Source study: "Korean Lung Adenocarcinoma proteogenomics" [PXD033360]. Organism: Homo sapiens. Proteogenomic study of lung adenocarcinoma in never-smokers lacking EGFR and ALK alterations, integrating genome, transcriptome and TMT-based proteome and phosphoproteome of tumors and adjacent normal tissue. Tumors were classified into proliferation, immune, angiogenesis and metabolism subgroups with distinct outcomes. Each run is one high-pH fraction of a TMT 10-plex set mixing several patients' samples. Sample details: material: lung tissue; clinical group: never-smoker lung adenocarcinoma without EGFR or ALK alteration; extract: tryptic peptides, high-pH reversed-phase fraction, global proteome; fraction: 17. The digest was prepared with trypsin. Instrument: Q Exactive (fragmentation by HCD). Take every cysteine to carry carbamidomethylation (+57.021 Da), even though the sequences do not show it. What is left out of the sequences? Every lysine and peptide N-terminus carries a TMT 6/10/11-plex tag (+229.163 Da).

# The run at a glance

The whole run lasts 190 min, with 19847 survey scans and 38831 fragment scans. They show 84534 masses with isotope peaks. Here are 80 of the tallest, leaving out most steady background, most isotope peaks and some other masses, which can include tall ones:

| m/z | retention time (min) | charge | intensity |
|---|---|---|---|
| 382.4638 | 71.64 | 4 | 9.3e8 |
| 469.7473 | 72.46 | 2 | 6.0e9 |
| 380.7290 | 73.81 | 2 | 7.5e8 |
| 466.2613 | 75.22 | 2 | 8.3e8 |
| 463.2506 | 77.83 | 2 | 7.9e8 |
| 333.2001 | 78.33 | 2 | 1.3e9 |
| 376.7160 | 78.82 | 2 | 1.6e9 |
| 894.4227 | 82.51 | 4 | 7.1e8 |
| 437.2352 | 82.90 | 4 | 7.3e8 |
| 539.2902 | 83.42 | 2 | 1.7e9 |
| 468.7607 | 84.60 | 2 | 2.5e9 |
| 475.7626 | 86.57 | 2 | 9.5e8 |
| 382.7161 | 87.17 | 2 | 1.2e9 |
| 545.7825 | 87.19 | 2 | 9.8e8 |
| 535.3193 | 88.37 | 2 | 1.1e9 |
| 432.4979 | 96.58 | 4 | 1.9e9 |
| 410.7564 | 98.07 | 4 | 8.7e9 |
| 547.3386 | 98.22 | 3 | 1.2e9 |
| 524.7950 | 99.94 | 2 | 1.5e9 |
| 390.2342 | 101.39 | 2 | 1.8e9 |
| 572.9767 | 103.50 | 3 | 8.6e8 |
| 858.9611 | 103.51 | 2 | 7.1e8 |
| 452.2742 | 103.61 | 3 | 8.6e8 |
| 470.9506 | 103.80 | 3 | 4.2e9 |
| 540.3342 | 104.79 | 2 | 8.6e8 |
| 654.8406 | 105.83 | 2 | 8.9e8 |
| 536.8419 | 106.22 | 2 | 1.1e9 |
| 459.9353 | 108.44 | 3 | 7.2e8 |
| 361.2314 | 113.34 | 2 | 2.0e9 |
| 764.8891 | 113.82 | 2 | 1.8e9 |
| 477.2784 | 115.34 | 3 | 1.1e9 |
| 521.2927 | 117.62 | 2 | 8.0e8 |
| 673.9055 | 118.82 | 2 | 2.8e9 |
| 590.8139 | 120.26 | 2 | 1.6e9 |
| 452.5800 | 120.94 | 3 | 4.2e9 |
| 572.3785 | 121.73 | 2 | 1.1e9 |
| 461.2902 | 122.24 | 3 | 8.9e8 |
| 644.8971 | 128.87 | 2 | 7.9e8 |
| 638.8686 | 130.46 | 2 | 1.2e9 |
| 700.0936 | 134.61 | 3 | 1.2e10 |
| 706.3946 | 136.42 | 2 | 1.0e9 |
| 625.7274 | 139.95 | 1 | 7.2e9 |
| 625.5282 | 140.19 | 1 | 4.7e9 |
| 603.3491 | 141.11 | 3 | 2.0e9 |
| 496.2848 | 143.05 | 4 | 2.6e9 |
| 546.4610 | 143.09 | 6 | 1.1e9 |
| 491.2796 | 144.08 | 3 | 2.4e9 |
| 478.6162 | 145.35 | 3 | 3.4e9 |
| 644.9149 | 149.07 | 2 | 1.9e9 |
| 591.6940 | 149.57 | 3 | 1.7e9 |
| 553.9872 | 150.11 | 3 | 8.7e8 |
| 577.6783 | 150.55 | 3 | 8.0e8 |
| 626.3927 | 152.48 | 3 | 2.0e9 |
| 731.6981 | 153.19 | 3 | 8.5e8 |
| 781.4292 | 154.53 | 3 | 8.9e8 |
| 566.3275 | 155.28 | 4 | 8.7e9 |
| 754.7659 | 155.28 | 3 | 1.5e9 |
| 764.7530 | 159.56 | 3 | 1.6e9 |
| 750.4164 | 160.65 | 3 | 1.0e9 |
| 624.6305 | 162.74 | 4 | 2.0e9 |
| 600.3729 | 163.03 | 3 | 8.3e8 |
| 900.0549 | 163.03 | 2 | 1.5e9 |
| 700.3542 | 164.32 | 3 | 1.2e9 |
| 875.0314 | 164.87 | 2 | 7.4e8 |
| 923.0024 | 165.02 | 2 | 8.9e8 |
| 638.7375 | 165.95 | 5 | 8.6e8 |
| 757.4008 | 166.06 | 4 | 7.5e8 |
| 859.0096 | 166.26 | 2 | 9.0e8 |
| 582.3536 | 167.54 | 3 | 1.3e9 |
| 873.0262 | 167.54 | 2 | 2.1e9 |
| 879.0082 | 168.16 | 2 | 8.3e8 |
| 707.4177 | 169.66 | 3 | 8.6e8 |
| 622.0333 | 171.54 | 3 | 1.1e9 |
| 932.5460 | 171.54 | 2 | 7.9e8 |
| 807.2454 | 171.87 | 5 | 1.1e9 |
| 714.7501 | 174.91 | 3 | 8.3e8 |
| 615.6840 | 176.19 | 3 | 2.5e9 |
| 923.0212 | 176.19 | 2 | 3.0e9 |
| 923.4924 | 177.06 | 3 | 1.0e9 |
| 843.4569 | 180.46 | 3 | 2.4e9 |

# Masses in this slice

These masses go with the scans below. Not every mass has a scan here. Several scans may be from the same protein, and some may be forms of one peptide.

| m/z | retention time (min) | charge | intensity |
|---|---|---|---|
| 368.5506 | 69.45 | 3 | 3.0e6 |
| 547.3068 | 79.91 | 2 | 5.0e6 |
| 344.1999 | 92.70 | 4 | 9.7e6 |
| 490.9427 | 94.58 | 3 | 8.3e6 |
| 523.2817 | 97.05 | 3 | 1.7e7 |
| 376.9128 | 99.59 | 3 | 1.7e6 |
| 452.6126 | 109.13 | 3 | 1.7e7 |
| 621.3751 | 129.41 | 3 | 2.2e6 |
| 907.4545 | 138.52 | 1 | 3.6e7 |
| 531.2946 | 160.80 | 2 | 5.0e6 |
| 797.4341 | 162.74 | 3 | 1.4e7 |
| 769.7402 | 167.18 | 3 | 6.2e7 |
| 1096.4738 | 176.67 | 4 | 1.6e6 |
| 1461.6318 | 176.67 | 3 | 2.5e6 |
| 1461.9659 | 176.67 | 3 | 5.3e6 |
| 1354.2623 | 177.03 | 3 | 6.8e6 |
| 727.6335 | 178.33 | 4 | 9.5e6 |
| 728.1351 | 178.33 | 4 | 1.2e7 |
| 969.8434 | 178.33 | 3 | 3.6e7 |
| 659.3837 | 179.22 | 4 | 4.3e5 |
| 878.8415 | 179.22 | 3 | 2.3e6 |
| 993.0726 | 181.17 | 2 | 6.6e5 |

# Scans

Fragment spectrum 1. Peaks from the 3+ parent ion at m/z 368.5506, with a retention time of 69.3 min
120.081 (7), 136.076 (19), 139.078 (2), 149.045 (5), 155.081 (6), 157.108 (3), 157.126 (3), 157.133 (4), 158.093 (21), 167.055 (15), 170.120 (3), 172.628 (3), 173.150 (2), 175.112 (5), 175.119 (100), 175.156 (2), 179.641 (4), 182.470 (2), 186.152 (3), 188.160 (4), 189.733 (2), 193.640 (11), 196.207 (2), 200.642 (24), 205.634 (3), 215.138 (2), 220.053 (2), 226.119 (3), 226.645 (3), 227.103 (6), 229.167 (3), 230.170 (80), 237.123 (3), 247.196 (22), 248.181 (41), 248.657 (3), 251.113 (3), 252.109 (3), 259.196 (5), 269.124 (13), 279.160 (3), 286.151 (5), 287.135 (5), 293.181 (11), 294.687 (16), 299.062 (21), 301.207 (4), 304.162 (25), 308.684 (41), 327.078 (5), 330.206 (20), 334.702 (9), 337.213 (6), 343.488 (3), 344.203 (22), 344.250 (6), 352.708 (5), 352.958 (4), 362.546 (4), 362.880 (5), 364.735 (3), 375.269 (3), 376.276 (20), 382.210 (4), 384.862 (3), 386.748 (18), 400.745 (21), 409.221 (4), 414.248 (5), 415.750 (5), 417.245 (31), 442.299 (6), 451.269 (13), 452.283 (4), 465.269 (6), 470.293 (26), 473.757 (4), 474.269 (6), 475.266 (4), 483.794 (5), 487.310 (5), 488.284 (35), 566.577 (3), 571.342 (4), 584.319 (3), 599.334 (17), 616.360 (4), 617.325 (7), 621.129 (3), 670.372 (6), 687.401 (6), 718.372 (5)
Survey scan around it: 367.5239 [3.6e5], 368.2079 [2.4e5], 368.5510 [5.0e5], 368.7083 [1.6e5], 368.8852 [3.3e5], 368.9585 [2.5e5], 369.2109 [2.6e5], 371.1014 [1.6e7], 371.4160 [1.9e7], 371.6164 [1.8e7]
Best candidate: RTEALER - 50%; alternatively RTEAIER - 50%
Mass alone cannot separate the I and L versions.
Source protein: Tight junction-associated protein 1 (TJAP1, Q5JTD0) (or a close relative)
What each peak is for the leading candidate:
157.108  y1-H2O
158.093  y1-NH3
175.119  y1
193.640  b1^2
230.170  tag ion
286.151  y2-H2O
287.135  y2-NH3
304.162  y2
308.684  b3^2
344.203  b4^2
362.546  p-H2O^3
362.880  p-NH3^3
400.745  b5^2
417.245  y3
465.269  b6^2
470.293  b2-NH3
488.284  y4
599.334  b3-NH3
616.360  b3
617.325  y5
670.372  b4-NH3
687.401  b4
718.372  y6

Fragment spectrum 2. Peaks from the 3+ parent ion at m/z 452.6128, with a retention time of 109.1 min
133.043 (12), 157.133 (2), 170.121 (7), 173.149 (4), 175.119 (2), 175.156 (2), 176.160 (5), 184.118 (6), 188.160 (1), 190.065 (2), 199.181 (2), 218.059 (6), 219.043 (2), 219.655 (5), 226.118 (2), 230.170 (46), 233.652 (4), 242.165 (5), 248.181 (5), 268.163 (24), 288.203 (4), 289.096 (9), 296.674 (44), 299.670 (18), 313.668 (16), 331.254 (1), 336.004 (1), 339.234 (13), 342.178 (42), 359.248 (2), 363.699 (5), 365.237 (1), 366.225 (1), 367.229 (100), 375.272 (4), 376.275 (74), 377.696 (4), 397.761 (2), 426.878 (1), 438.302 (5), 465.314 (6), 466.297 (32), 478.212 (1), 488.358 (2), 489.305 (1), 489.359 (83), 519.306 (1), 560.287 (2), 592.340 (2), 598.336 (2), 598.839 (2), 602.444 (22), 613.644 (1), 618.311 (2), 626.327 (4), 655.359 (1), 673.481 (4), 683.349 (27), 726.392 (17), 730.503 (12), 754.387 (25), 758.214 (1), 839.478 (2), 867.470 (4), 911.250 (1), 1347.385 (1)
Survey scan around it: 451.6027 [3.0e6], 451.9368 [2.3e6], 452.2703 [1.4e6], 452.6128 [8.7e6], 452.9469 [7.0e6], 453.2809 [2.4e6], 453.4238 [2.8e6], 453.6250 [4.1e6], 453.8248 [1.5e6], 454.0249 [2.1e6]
Best candidate: HVCGALLK - 99%
Source protein: Afamin (AFM, P43652)
What each peak is:
133.043  imm C(cam)
184.118  b1^2
190.065  internal-CG-CO
218.059  internal-CG
230.170  tag ion
233.652  b2^2
289.096  internal-CGA
313.668  b3^2
339.234  a1
342.178  b4^2
359.248  y1-NH3
367.229  b1
376.275  y1
377.696  b5^2
438.302  a2
466.297  b2
489.359  y2
598.336  a3
602.444  y3
626.327  b3
673.481  y4
683.349  b4
726.392  a5
730.503  y5
754.387  b5
839.478  a6
867.470  b6

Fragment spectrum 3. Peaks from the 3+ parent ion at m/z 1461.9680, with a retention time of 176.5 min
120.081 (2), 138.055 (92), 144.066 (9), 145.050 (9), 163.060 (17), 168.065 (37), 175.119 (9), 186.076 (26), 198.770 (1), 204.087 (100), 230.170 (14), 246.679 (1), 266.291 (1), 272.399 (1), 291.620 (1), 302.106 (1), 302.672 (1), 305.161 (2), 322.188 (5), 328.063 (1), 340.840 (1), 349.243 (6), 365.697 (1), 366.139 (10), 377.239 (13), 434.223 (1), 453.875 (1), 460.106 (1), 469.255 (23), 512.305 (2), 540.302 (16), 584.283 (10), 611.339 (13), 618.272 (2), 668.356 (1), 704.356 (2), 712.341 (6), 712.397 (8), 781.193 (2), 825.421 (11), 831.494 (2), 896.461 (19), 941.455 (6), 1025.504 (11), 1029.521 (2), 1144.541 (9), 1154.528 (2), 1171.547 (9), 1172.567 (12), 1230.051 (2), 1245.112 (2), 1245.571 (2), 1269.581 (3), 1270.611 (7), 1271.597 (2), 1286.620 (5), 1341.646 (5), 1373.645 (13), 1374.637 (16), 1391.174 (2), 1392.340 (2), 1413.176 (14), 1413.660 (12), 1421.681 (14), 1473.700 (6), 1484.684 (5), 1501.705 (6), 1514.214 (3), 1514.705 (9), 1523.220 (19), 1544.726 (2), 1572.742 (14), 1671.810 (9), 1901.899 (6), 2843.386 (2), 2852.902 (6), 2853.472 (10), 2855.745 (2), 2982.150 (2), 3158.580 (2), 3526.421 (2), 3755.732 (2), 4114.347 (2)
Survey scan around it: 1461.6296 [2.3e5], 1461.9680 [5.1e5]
Best candidate: FYATN[Glycan:HexNAc2Hex7]DTEVAQSNFEALQDFFR via the M+1 peak - 90%
Source protein: Lysosomal protective protein (CTSA, P10619)
What each peak is:
120.081  imm F
138.055  HexNAc fragment
144.066  HexNAc fragment
168.065  HexNAc-2H2O
175.119  y1
186.076  HexNAc-H2O
204.087  HexNAc
230.170  tag ion
305.161  y2-NH3
322.188  y2
349.243  a1
366.139  HexHexNAc
377.239  b1
469.255  y3
512.305  a2
540.302  b2
584.283  y4
611.339  b3
712.341  y5
825.421  y6
896.461  y7
941.455  b6
1025.504  y8
1154.528  b8-NH3
1171.547  b8
1172.567  y9
1245.571  Y5^3
1269.581  y10-NH3
1270.611  b9
1286.620  y10
1341.646  b10
1373.645  y11
1374.637  y11 iso1
1421.681  Y0^2
1484.684  y12-NH3
1501.705  y12
1523.220  Y1^2
1572.742  y13
1671.810  y14
1901.899  y16

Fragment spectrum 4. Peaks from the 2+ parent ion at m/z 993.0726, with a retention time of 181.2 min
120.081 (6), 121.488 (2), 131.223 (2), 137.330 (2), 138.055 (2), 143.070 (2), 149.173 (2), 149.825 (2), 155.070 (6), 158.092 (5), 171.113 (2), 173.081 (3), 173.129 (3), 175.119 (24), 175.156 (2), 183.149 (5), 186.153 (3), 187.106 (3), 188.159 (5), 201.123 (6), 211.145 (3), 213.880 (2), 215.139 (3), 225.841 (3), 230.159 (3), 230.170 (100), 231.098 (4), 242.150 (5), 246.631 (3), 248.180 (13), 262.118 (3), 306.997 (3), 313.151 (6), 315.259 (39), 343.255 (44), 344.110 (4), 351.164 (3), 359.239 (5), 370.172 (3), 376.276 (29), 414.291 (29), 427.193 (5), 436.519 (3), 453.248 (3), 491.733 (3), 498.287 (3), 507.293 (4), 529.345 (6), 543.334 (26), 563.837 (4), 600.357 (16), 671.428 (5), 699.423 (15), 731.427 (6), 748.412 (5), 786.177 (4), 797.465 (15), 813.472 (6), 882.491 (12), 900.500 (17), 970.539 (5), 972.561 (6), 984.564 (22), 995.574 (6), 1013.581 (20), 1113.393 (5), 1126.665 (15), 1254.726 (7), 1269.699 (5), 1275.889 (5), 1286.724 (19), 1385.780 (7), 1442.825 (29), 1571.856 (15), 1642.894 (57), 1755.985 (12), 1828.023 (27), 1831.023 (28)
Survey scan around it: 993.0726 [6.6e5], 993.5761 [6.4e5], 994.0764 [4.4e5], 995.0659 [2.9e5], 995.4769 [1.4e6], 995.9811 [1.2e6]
Best candidate: IAEGVNSLLQMAGLLAR - 99%
Source protein: Replication factor C subunit 2 (RFC2, P35250)
What each peak is:
158.092  y1-NH3
171.113  internal-GL
173.129  internal-SL-CO
175.119  y1
201.123  internal-SL
230.170  tag ion
242.150  internal-LQ
315.259  a1
343.255  b1
359.239  y3
414.291  b2
529.345  y5
543.334  b3
600.357  b4
671.428  a5
699.423  b5
731.427  y7
813.472  b6
882.491  b7-H2O
900.500  b7
972.561  y9
984.564  p-NH3^2
995.574  b8-H2O
1013.581  b8
1126.665  b9
1254.726  b10
1269.699  y12-NH3
1286.724  y12
1385.780  b11
1442.825  y14
1571.856  y15
1642.894  y16

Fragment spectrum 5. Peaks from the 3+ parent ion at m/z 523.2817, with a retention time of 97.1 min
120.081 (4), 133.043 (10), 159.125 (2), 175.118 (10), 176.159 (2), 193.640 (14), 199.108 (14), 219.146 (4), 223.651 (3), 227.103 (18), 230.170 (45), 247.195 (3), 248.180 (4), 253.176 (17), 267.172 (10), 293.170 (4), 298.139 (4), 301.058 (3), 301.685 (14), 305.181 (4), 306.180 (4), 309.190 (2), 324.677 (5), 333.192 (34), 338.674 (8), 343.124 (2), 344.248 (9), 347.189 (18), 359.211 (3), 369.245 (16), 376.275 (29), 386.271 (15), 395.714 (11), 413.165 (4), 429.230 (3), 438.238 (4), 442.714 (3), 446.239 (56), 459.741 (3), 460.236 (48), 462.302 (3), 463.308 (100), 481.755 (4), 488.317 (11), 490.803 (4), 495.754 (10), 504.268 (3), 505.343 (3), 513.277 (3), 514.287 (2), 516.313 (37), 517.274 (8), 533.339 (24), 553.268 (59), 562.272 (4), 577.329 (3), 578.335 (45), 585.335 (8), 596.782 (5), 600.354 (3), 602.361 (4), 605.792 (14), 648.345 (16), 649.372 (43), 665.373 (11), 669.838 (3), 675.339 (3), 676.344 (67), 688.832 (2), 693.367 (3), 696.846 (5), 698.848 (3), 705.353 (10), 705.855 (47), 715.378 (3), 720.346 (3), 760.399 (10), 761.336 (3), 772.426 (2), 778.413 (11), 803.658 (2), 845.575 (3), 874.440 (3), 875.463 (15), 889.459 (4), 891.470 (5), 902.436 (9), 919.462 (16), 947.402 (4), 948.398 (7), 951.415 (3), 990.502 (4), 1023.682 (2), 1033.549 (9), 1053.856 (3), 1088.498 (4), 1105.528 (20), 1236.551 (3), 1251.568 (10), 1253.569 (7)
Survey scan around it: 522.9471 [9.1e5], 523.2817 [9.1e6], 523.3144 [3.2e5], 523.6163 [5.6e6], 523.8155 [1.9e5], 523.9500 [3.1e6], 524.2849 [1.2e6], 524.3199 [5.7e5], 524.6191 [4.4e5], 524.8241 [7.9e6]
Best candidate: RFCPEADSK - 99%
Source protein: Golgi apparatus protein 1 (GLG1, Q92896)
What each peak is:
120.081  imm F
133.043  imm C(cam)
193.640  b1^2
199.108  internal-PE-CO
227.103  internal-PE
230.170  tag ion
267.172  b2^2
298.139  internal-PEA
338.674  b3-NH3^2
347.189  b3^2
376.275  y1
386.271  b1
395.714  b4^2
413.165  internal-PEAD
429.230  y6-H2O^2
438.238  y6^2
460.236  b5^2
463.308  y2
495.754  b6^2
505.343  a2
516.313  b2-NH3
517.274  p-H2O^3
533.339  b2
553.268  b7^2
578.335  y3
596.782  b8^2
649.372  y4
665.373  a3
676.344  b3-NH3
693.367  b3
760.399  y5-H2O
778.413  y5
875.463  y6
891.470  a5
902.436  b5-NH3
919.462  b5
990.502  b6
1088.498  b7-NH3
1105.528  b7

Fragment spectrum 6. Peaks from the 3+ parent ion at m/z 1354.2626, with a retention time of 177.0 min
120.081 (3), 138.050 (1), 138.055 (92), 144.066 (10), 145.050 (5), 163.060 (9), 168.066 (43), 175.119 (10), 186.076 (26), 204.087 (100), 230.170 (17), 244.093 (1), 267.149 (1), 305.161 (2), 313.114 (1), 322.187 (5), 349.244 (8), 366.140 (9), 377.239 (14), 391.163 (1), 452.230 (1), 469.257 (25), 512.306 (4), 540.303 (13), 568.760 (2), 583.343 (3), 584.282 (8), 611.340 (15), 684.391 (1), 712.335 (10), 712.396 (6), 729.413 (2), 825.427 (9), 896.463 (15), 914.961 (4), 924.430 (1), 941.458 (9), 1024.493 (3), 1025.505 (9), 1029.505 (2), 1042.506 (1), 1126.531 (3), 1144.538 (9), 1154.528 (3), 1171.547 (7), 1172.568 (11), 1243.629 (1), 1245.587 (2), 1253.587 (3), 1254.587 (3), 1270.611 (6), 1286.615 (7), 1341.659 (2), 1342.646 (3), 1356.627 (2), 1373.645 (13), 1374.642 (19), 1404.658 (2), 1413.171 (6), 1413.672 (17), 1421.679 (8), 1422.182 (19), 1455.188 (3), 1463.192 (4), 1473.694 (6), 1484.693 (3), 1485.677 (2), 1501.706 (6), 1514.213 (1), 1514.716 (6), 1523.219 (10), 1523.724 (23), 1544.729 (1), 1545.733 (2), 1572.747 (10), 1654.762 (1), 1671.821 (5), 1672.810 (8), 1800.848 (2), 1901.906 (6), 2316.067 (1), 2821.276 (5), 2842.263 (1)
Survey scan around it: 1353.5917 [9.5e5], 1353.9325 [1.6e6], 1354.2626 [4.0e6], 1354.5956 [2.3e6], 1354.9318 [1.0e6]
Best candidate: FYATN[Glycan:HexNAc2Hex5]DTEVAQSNFEALQDFFR via the M+2 peak - 90%
Source protein: Lysosomal protective protein (CTSA, P10619)
What each peak is:
120.081  imm F
138.055  HexNAc fragment
144.066  HexNAc fragment
168.066  HexNAc-2H2O
175.119  y1
186.076  HexNAc-H2O
204.087  HexNAc
230.170  tag ion
244.093  internal-QD
305.161  y2-NH3
322.187  y2
349.244  a1
366.140  HexHexNAc
377.239  b1
391.163  internal-NFE
452.230  y3-NH3
469.257  y3
512.306  a2
540.303  b2
583.343  a3
584.282  y4
611.340  b3
712.335  y5
825.427  y6
896.463  y7
924.430  b6-NH3
941.458  b6
1024.493  b7-H2O
1025.505  y8
1042.506  b7
1154.528  b8-NH3
1171.547  b8
1172.568  y9
1253.587  b9-NH3
1254.587  b9-NH3 iso1
1270.611  b9
1286.615  y10
1341.659  b10
1356.627  y11-NH3
1373.645  y11
1374.642  y11 iso1
1421.679  Y0^2
1422.182  Y0^2 iso1
1484.693  y12-NH3
1501.706  y12
1523.219  Y1^2
1523.724  Y1^2 iso1
1572.747  y13
1671.821  y14
1800.848  y15
1901.906  y16

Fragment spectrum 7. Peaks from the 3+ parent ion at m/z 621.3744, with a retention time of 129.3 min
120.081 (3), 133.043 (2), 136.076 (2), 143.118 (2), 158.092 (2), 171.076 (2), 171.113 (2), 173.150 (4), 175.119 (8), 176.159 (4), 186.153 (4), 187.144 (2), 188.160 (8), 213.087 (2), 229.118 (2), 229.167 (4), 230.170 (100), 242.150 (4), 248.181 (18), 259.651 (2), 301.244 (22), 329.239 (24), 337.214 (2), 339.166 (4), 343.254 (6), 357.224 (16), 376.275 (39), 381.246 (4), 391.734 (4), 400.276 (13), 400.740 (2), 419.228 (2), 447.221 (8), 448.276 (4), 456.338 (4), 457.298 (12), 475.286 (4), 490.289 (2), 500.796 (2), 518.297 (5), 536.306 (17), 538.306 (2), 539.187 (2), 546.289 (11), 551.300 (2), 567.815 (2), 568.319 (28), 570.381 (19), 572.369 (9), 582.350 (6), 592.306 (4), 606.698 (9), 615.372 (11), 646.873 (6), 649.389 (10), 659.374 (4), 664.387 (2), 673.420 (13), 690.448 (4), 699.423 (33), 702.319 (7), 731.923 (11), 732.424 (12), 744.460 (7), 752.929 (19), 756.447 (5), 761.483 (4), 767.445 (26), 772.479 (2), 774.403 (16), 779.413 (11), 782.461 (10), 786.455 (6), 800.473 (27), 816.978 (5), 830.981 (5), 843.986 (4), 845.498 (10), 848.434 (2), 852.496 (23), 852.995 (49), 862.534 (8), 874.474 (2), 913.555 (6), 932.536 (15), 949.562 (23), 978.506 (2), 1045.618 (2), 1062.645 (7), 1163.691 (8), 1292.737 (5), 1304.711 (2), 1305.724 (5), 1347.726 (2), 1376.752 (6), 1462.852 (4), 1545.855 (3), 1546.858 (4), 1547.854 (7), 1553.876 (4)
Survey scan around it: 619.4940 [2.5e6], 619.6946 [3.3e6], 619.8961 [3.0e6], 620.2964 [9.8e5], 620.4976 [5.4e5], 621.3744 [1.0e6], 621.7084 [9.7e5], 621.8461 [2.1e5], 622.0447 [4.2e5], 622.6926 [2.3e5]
Best candidate: VAGLETISTATGRK - 99%
Source protein: Delta(14)-sterol reductase TM7SF2 (TM7SF2, O76062)
What each peak is:
143.118  internal-GL-CO
171.113  internal-GL
230.170  tag ion
242.150  internal-AGL
301.244  a1
329.239  b1
337.214  y4-NH3^2
376.275  y1
381.246  y5^2
400.276  b2
457.298  b3
475.286  y7^2
570.381  b4
572.369  y3-NH3
582.350  y9^2
615.372  p-H2O^3
646.873  y10^2
673.420  y4-NH3
690.448  y4
699.423  b5
731.923  y12^2
732.424  y12^2 iso1
744.460  y5-NH3
761.483  y5
767.445  y13^2
772.479  a6
782.461  b6-H2O
800.473  b6
845.498  y6-NH3
862.534  y6
913.555  b7
932.536  y7-NH3
949.562  y7
1045.618  y8-NH3
1062.645  y8
1163.691  y9
1292.737  y10
1462.852  y12

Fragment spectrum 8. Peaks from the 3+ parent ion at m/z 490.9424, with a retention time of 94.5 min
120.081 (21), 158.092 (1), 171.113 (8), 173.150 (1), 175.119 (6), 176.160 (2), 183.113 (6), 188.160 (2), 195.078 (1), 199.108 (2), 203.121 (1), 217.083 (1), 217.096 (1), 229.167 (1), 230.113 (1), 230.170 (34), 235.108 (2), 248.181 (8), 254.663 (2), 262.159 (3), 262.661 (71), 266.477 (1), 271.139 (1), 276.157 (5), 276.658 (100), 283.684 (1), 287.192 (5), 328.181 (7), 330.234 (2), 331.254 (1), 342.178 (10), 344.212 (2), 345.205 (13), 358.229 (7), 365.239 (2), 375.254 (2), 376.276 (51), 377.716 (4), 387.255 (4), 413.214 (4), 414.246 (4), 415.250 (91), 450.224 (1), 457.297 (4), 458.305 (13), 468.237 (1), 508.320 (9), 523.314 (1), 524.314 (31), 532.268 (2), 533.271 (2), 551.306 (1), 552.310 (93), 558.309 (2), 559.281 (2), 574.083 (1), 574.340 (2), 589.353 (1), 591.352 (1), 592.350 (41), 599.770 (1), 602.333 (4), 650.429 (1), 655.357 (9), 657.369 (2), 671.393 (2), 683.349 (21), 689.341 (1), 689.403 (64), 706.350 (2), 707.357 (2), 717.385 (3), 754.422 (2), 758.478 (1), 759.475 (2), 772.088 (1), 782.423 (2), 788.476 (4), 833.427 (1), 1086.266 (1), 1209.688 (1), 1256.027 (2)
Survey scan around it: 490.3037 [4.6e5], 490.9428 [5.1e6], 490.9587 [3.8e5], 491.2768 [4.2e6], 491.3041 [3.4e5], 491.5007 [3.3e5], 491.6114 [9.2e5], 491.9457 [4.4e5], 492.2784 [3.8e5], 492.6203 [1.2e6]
Best candidate: GAGHMVPTDK - 99%
Source protein: Lysosomal protective protein (CTSA, P10619)
What each peak is:
171.113  internal-PT-CO
199.108  internal-PT
217.083  internal-TD
230.170  tag ion
276.658  b4^2
287.192  b1
330.234  a2
342.178  b5^2
345.205  y4^2
358.229  b2
376.276  y1
387.255  a3
415.250  b3
524.314  a4
552.310  b4
574.340  y3-H2O
592.350  y3
655.357  a5
671.393  y4-H2O
683.349  b5
689.403  y4
754.422  a6
782.423  b6
788.476  y5

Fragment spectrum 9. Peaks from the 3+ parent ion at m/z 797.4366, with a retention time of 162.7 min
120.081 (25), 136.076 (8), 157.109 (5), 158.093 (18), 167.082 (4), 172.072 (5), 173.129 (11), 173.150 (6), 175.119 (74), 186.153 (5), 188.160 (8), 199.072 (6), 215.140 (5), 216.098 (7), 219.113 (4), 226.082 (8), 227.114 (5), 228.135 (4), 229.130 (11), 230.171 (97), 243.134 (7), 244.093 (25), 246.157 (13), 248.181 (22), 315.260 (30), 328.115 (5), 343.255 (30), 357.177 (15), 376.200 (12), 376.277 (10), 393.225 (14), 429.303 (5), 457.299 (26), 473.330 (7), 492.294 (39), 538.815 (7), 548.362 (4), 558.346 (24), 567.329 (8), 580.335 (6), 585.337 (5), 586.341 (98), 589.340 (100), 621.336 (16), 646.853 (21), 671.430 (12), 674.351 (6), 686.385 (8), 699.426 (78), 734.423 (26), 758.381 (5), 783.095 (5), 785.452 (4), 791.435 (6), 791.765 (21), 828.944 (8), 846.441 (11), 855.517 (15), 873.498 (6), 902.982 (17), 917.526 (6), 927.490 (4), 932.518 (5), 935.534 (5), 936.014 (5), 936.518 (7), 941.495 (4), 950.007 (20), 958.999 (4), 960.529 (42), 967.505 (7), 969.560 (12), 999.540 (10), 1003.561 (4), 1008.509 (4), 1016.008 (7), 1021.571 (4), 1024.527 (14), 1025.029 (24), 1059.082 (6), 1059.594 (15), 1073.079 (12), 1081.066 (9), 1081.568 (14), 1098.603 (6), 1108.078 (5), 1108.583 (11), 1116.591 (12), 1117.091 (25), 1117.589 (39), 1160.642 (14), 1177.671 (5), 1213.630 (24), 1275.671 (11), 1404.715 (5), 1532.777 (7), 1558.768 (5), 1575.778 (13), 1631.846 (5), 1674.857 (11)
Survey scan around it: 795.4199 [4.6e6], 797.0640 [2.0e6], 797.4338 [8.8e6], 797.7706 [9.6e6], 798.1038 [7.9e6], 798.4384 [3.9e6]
Best candidate: LNEIVGNEDTVSRLEVFAR - 99%
Source protein: Replication factor C subunit 2 (RFC2, P35250)
What each peak is:
120.081  imm F
157.109  y1-H2O
158.093  y1-NH3
172.072  internal-GN
175.119  y1
215.140  internal-EI-CO
216.098  internal-NE-CO
219.113  internal-FA
226.082  internal-NE-H2O
229.130  y2-NH3
230.171  tag ion
243.134  internal-EI
244.093  internal-NE
246.157  y2
315.260  a1
343.255  b1
357.177  internal-NEI
376.200  y3-NH3
393.225  y3
429.303  a2
457.299  b2
492.294  y4
538.815  y9^2
558.346  a3
580.335  y10-H2O^2
586.341  b3
589.340  y10^2
621.336  y5
646.853  y11^2
671.430  a4
699.426  b4
734.423  y6
791.435  p-H2O^3
791.765  p-NH3^3
828.944  b13^2
846.441  y15^2
855.517  b6
873.498  y7-NH3
902.982  y16^2
941.495  b15-NH3^2
950.007  b15^2
958.999  y17-NH3^2
960.529  y8-NH3
967.505  y17^2
969.560  b7
999.540  b16^2
1016.008  y18-NH3^2
1024.527  y18^2
1025.029  y18^2 iso1
1059.594  y9-NH3
1073.079  b17^2
1081.568  b8-NH3
1098.603  b8
1160.642  y10-NH3
1177.671  y10
1213.630  b9
1275.671  y11-NH3
1404.715  y12-NH3
1575.778  y14-NH3
1674.857  y15-NH3

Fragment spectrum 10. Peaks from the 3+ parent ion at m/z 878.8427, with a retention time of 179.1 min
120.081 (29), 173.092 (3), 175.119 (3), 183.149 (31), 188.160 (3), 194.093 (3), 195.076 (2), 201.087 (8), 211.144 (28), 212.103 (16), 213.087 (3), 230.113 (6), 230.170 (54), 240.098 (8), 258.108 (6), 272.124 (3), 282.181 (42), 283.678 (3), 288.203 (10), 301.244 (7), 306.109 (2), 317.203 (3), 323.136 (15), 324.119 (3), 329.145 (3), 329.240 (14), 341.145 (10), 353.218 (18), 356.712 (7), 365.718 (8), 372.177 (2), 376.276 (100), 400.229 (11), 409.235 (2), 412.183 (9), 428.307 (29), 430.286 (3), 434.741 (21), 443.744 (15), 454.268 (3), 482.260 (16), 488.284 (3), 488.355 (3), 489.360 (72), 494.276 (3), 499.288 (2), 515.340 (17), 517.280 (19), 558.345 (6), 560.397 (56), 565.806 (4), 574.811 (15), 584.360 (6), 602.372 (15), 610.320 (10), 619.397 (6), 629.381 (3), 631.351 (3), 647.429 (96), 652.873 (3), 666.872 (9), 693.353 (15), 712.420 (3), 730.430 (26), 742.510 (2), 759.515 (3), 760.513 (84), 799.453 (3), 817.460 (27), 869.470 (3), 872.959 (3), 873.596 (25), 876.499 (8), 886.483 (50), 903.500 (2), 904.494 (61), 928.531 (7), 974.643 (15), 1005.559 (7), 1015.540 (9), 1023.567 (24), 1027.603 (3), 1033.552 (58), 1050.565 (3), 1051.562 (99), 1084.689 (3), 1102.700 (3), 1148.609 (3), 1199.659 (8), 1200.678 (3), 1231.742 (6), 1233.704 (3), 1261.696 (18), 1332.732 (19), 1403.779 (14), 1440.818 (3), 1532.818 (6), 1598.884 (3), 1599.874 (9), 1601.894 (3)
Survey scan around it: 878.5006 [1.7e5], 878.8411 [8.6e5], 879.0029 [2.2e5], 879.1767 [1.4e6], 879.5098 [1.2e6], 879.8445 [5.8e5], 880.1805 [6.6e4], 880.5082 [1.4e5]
Best candidate: VVSSQSSFPLAAEQTIISALK - 99%
Source protein: Conserved oligomeric Golgi complex subunit 5 (COG5, Q9UP83)
What each peak is:
120.081  imm F
173.092  internal-AE-CO
183.149  internal-PL-CO
201.087  internal-AE
211.144  internal-PL
212.103  internal-QT-H2O
230.113  internal-QT
230.170  tag ion
240.098  internal-EQ-H2O
258.108  internal-EQ
272.124  internal-AAE
282.181  internal-PLA
301.244  a1
329.145  internal-AEQ
329.240  b1
353.218  internal-PLAA
376.276  y1
428.307  b2
482.260  internal-PLAAE
489.360  y2
515.340  b3
560.397  y3
584.360  b4-H2O
602.372  b4
610.320  internal-PLAAEQ
647.429  y4
712.420  b5-H2O
730.430  b5
742.510  y5-H2O
760.513  y5
799.453  b6-H2O
817.460  b6
873.596  y6
876.499  a7
886.483  b7-H2O
904.494  b7
974.643  y7
1023.567  a8
1033.552  b8-H2O
1051.562  b8
1084.689  y8-H2O
1102.700  y8
1148.609  b9
1231.742  y9
1233.704  a10
1261.696  b10
1332.732  b11
1403.779  b12
1532.818  b13

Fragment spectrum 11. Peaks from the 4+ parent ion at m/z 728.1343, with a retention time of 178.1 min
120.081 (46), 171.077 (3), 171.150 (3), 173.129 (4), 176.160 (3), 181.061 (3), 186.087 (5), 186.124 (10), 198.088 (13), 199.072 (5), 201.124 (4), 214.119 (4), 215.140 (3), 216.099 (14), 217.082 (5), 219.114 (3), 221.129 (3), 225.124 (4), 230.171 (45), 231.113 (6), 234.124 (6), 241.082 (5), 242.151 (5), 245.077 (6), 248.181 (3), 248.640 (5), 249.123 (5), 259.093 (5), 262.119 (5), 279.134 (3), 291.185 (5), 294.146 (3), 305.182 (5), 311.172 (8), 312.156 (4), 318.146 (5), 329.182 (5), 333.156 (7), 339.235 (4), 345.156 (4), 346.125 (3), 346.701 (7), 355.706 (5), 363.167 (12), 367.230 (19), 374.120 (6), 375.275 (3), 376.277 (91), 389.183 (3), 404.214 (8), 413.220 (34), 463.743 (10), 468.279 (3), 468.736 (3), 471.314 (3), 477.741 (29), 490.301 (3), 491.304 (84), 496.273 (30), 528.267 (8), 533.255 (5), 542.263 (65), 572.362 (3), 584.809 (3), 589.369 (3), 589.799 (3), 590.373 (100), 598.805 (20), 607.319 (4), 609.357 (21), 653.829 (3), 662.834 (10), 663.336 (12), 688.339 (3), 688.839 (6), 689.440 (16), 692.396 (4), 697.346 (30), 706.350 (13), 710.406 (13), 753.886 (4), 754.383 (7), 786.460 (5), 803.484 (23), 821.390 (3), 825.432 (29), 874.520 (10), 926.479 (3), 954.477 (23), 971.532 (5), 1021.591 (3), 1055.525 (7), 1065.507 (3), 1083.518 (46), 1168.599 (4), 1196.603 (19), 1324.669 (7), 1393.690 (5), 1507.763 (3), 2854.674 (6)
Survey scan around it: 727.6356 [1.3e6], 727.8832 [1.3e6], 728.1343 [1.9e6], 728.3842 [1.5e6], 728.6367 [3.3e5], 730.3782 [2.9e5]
Best candidate: HELTDEELQSLFTNFANVVDK via the M+2 peak - 95%
Source protein: Afamin (AFM, P43652)
What each peak is:
120.081  imm F
173.129  internal-SL-CO
186.087  internal-AN
186.124  internal-NV-CO
198.088  internal-QS-H2O
199.072  internal-TD-H2O
201.124  internal-SL
214.119  internal-NV
215.140  internal-LT
216.099  internal-QS
217.082  internal-TD
219.114  internal-FA
221.129  internal-FT-CO
230.171  tag ion
231.113  internal-FT-H2O
234.124  internal-NF-CO
241.082  internal-EE-H2O
242.151  internal-LQ
245.077  internal-DE
248.640  b2^2
249.123  internal-FT
259.093  internal-EE
262.119  internal-NF
305.182  b3^2
311.172  internal-LQS-H2O
329.182  internal-LQS
333.156  internal-NFA
339.235  a1
345.156  internal-FTN-H2O
346.125  internal-TDE
346.701  b4-H2O^2
355.706  b4^2
363.167  internal-FTN
367.230  b1
374.120  internal-DEE
376.277  y1
404.214  b5-H2O^2
413.220  b5^2
468.279  a2
468.736  b6-H2O^2
477.741  b6^2
491.304  y2
496.273  b2
533.255  b7-H2O^2
542.263  b7^2
572.362  y3-H2O
589.799  b8-H2O^2
590.373  y3
598.805  b8^2
609.357  b3
653.829  b9-H2O^2
662.834  b9^2
663.336  b9^2 iso1
689.440  y4
692.396  b4-H2O
697.346  b10-H2O^2
706.350  b10^2
710.406  b4
753.886  b11-H2O^2
754.383  b11-NH3^2
786.460  y5-NH3
803.484  y5
825.432  b5
874.520  y6
926.479  a6
954.477  b6
1021.591  y7
1055.525  a7
1065.507  b7-H2O
1083.518  b7
1196.603  b8
1324.669  b9
1393.690  b10-H2O
1507.763  b11-NH3

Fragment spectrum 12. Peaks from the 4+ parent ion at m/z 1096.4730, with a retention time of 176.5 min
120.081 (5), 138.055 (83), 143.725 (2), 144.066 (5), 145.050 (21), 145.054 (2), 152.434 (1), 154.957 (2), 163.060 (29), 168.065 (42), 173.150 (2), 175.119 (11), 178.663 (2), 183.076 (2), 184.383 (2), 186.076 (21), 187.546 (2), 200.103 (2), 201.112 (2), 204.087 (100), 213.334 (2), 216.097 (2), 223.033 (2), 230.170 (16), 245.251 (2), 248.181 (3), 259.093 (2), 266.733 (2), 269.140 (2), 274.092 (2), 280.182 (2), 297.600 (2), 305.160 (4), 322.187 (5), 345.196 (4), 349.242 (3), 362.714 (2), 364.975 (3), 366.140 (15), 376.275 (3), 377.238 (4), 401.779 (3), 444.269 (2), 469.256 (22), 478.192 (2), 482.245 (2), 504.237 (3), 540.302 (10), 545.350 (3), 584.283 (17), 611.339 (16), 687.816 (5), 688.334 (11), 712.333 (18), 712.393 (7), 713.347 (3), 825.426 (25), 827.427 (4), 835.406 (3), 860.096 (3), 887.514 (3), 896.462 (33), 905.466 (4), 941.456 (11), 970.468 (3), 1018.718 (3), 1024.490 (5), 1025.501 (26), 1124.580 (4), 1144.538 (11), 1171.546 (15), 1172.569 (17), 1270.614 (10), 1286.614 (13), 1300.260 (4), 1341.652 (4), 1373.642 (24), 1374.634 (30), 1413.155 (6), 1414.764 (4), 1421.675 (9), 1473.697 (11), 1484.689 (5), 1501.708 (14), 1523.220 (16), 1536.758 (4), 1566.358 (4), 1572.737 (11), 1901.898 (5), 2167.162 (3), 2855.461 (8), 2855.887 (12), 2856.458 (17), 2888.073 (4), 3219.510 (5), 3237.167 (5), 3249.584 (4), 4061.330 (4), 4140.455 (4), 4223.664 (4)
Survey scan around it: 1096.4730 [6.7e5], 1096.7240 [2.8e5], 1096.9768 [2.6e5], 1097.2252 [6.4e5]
Best candidate: FYATN[Glycan:HexNAc2Hex7]DTEVAQSNFEALQDFFR - 90%
Source protein: Lysosomal protective protein (CTSA, P10619)
What each peak is:
120.081  imm F
138.055  HexNAc fragment
144.066  HexNAc fragment
168.065  HexNAc-2H2O
175.119  y1
186.076  HexNAc-H2O
200.103  internal-AQ
204.087  HexNAc
216.097  internal-TN
230.170  tag ion
305.160  y2-NH3
322.187  y2
349.242  a1
366.140  HexHexNAc
377.238  b1
469.256  y3
478.192  internal-SNFE
540.302  b2
584.283  y4
611.339  b3
712.393  b4
825.426  y6
896.462  y7
941.456  b6
1024.490  b7-H2O
1025.501  y8
1171.546  b8
1172.569  y9
1270.614  b9
1286.614  y10
1341.652  b10
1373.642  y11
1374.634  y11 iso1
1421.675  Y0^2
1484.689  y12-NH3
1501.708  y12
1523.220  Y1^2
1572.737  y13
1901.898  y16

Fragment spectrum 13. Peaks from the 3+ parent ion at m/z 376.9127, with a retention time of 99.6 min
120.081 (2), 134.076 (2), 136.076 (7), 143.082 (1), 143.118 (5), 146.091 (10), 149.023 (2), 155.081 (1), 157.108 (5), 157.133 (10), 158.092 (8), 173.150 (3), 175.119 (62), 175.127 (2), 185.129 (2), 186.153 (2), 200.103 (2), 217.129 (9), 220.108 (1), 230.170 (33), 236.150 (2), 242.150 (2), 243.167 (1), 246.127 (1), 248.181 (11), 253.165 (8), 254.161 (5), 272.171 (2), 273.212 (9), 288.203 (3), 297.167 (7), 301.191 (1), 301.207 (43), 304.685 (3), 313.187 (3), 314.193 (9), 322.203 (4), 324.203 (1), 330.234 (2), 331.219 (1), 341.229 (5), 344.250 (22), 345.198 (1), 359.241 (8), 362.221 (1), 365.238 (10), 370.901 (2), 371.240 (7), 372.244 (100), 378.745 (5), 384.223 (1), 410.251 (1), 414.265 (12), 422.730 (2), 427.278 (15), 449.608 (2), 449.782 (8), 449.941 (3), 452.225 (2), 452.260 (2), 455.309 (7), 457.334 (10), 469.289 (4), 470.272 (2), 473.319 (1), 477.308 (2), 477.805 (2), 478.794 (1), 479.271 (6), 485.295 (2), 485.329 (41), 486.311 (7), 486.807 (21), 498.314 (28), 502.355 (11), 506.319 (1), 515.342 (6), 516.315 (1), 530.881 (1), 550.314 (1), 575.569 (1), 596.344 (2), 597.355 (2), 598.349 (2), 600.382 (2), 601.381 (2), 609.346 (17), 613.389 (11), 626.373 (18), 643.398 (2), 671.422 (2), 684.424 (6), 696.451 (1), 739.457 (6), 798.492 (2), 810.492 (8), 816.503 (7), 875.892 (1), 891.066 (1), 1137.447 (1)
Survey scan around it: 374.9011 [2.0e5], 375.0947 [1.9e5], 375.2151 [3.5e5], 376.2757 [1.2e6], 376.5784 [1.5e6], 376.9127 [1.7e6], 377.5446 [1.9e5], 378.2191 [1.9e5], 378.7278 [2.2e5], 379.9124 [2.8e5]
Best candidate: AALQALRR via the M+1 peak - 99%
Source protein: Charged multivesicular body protein 4a (CHMP4A, Q9BY43)
What each peak is:
157.108  y1-H2O
157.133  internal-AL-CO
158.092  y1-NH3
175.119  y1
185.129  internal-AL
200.103  internal-QA
230.170  tag ion
242.150  internal-LQ
273.212  a1
301.207  b1
313.187  internal-ALQ
314.193  y2-NH3
322.203  y5^2
331.219  y2
341.229  internal-ALR
344.250  a2
370.901  p-NH3^3
372.244  b2
378.745  y6^2
384.223  internal-ALQA
414.265  y7^2
427.278  y3-NH3
457.334  a3
469.289  internal-QALR
477.308  b7^2
485.329  b3
498.314  y4-NH3
515.342  y4
613.389  b4
626.373  y5-NH3
643.398  y5
684.424  b5
739.457  y6-NH3
810.492  y7-NH3

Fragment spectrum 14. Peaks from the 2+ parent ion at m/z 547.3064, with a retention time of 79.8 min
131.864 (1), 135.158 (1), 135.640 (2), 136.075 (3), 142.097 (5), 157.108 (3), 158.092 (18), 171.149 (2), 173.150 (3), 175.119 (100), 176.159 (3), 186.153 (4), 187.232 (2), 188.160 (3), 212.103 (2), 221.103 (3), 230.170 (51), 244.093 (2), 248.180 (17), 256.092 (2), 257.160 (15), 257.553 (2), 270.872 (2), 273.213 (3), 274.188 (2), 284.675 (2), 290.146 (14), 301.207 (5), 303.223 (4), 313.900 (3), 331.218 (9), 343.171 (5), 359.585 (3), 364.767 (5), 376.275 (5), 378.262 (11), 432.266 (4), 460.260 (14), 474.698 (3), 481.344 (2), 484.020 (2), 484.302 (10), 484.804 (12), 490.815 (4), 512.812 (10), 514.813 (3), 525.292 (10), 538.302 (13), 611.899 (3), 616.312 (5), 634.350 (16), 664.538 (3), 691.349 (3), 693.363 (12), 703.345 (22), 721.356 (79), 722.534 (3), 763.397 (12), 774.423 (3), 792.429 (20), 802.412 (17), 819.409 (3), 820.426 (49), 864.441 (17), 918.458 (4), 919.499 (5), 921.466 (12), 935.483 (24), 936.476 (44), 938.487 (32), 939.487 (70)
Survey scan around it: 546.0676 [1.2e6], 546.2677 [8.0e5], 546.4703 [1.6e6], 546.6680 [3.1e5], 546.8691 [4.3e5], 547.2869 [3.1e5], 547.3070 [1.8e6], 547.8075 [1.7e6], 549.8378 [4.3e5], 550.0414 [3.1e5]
Best candidate: TESSSVVR - 90%
Source protein: PH-interacting protein (PHIP, Q8WWQ0)
What each peak is:
157.108  y1-H2O
158.092  y1-NH3
175.119  y1
230.170  tag ion
257.160  y2-NH3
274.188  y2
303.223  a1
331.218  b1
432.266  a2
460.260  b2
538.302  p-H2O^2
616.312  b4-H2O
634.350  y6
693.363  a5
703.345  b5-H2O
721.356  b5
763.397  y7
792.429  a6
802.412  b6-H2O
820.426  b6
919.499  b7

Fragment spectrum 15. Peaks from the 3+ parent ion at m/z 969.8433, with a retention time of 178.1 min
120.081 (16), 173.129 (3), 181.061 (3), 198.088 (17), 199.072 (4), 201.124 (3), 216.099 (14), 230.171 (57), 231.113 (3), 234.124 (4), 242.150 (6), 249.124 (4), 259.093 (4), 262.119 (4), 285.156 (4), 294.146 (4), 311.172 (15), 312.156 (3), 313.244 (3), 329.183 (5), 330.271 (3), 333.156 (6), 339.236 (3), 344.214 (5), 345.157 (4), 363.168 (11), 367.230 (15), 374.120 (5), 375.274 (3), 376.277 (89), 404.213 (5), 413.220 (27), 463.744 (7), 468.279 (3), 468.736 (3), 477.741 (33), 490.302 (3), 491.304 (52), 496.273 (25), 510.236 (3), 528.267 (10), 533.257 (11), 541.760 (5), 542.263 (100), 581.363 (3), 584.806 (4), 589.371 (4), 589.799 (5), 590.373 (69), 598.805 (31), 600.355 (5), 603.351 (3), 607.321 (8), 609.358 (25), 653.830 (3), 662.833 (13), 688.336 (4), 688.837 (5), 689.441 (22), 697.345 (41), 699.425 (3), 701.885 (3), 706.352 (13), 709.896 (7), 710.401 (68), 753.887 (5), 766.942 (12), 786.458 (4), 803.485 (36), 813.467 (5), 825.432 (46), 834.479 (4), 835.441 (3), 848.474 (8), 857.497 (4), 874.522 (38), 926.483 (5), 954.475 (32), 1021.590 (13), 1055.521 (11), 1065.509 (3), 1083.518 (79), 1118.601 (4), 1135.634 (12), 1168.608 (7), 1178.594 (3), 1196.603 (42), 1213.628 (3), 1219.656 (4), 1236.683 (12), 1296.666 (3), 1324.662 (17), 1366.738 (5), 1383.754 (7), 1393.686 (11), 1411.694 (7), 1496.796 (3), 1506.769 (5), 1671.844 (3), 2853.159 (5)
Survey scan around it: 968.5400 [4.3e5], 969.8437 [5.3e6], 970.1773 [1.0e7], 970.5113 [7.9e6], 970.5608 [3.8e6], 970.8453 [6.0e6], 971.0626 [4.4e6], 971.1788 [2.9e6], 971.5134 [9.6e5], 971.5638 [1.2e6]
Best candidate: HELTDEELQSLFTNFANVVDK - 99%
Source protein: Afamin (AFM, P43652)
What each peak is:
120.081  imm F
173.129  internal-SL-CO
198.088  internal-QS-H2O
201.124  internal-SL
216.099  internal-QS
230.171  tag ion
231.113  internal-FT-H2O
234.124  internal-NF-CO
242.150  internal-LQ
249.124  internal-FT
259.093  internal-EE
262.119  internal-NF
285.156  internal-ANV
311.172  internal-LQS-H2O
329.183  internal-LQS
333.156  internal-NFA
339.236  a1
345.157  internal-FTN-H2O
363.168  internal-FTN
367.230  b1
374.120  internal-DEE
376.277  y1
404.213  b5-H2O^2
413.220  b5^2
468.279  a2
468.736  b6-H2O^2
477.741  b6^2
491.304  y2
496.273  b2
510.236  internal-FTNF
533.257  b7-H2O^2
542.263  b7^2
581.363  a3
589.799  b8-H2O^2
590.373  y3
598.805  b8^2
609.358  b3
653.830  b9-H2O^2
662.833  b9^2
689.441  y4
697.345  b10-H2O^2
706.352  b10^2
710.401  b4
753.887  b11-H2O^2
786.458  y5-NH3
803.485  y5
825.432  b5
857.497  y6-NH3
874.522  y6
926.483  a6
954.475  b6
1021.590  y7
1055.521  a7
1065.509  b7-H2O
1083.518  b7
1118.601  y8-NH3
1135.634  y8
1168.608  a8
1178.594  b8-H2O
1196.603  b8
1219.656  y9-NH3
1236.683  y9
1296.666  a9
1324.662  b9
1383.754  y10
1393.686  b10-H2O
1411.694  b10
1506.769  b11-H2O
1671.844  b12

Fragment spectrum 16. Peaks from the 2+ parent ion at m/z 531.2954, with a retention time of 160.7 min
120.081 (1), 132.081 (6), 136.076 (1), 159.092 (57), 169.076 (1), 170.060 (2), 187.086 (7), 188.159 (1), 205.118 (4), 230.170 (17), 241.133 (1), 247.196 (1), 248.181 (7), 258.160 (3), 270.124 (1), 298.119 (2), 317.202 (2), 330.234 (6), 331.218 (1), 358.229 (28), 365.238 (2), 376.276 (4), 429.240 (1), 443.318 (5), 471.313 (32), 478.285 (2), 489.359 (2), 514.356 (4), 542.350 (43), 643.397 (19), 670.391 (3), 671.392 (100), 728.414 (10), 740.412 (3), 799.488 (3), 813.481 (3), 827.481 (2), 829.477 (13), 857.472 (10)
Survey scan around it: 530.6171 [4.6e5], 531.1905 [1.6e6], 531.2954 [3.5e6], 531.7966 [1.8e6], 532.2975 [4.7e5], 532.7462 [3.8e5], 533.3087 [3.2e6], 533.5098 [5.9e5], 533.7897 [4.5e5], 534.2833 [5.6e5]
Best candidate: QLAEWVS - 45%; alternatively none of these - 55%
Source protein: Charged multivesicular body protein 4a (CHMP4A, Q9BY43), if the peptide is right
What each peak is:
159.092  imm W
205.118  y2
230.170  tag ion
330.234  a1
358.229  b1
443.318  a2
471.313  b2
514.356  a3
542.350  b3
643.397  a4
671.392  b4
829.477  a5
857.472  b5

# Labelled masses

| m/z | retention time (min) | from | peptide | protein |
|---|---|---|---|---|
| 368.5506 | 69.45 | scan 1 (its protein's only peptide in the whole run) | RTEALER (I or L uncertain) | TJAP1 (or a close relative) (rests on one peptide) |
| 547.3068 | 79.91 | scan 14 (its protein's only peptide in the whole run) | TESSSVVR | PHIP (rests on one peptide) |
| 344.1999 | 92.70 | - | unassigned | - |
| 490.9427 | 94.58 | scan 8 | GAGHMVPTDK | CTSA |
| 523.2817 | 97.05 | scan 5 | RFCPEADSK | GLG1 |
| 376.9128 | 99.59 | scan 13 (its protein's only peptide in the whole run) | AALQALRR via the M+1 peak | CHMP4A (rests on one peptide) |
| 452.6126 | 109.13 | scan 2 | HVCGALLK | AFM |
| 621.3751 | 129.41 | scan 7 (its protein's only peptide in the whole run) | VAGLETISTATGRK | TM7SF2 (rests on one peptide) |
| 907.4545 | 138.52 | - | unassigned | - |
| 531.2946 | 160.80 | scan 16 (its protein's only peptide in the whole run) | QLAEWVS (only a guess) | CHMP4A, if the peptide is right (rests on one peptide) |
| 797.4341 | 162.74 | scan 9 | LNEIVGNEDTVSRLEVFAR | RFC2 |
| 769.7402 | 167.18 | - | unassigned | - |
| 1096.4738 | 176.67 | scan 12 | FYATN[Glycan:HexNAc2Hex7]DTEVAQSNFEALQDFFR | CTSA |
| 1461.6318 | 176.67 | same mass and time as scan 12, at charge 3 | FYATN[Glycan:HexNAc2Hex7]DTEVAQSNFEALQDFFR | CTSA |
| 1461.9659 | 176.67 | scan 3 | FYATN[Glycan:HexNAc2Hex7]DTEVAQSNFEALQDFFR via the M+1 peak | CTSA |
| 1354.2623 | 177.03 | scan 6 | FYATN[Glycan:HexNAc2Hex5]DTEVAQSNFEALQDFFR via the M+2 peak | CTSA |
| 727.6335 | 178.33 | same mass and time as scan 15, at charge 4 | HELTDEELQSLFTNFANVVDK | AFM |
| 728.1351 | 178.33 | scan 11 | HELTDEELQSLFTNFANVVDK via the M+2 peak | AFM |
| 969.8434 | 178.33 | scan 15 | HELTDEELQSLFTNFANVVDK | AFM |
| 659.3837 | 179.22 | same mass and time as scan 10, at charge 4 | VVSSQSSFPLAAEQTIISALK | COG5 |
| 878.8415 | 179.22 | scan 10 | VVSSQSSFPLAAEQTIISALK | COG5 |
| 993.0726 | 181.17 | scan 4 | IAEGVNSLLQMAGLLAR | RFC2 |

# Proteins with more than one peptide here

- Scans 2, 11 and 15: 2 peptides of Afamin (AFM, P43652). These scans cover residues 222-229 and 559-579 of its 599 residues.
- Scans 3, 6, 8 and 12: 2 peptides of Lysosomal protective protein (CTSA, P10619). These scans cover residues 141-162 and 454-463 of its 480 residues.
- Scans 4 and 9: 2 peptides of Replication factor C subunit 2 (RFC2, P35250). These scans cover residues 47-65 and 327-343 of its 354 residues.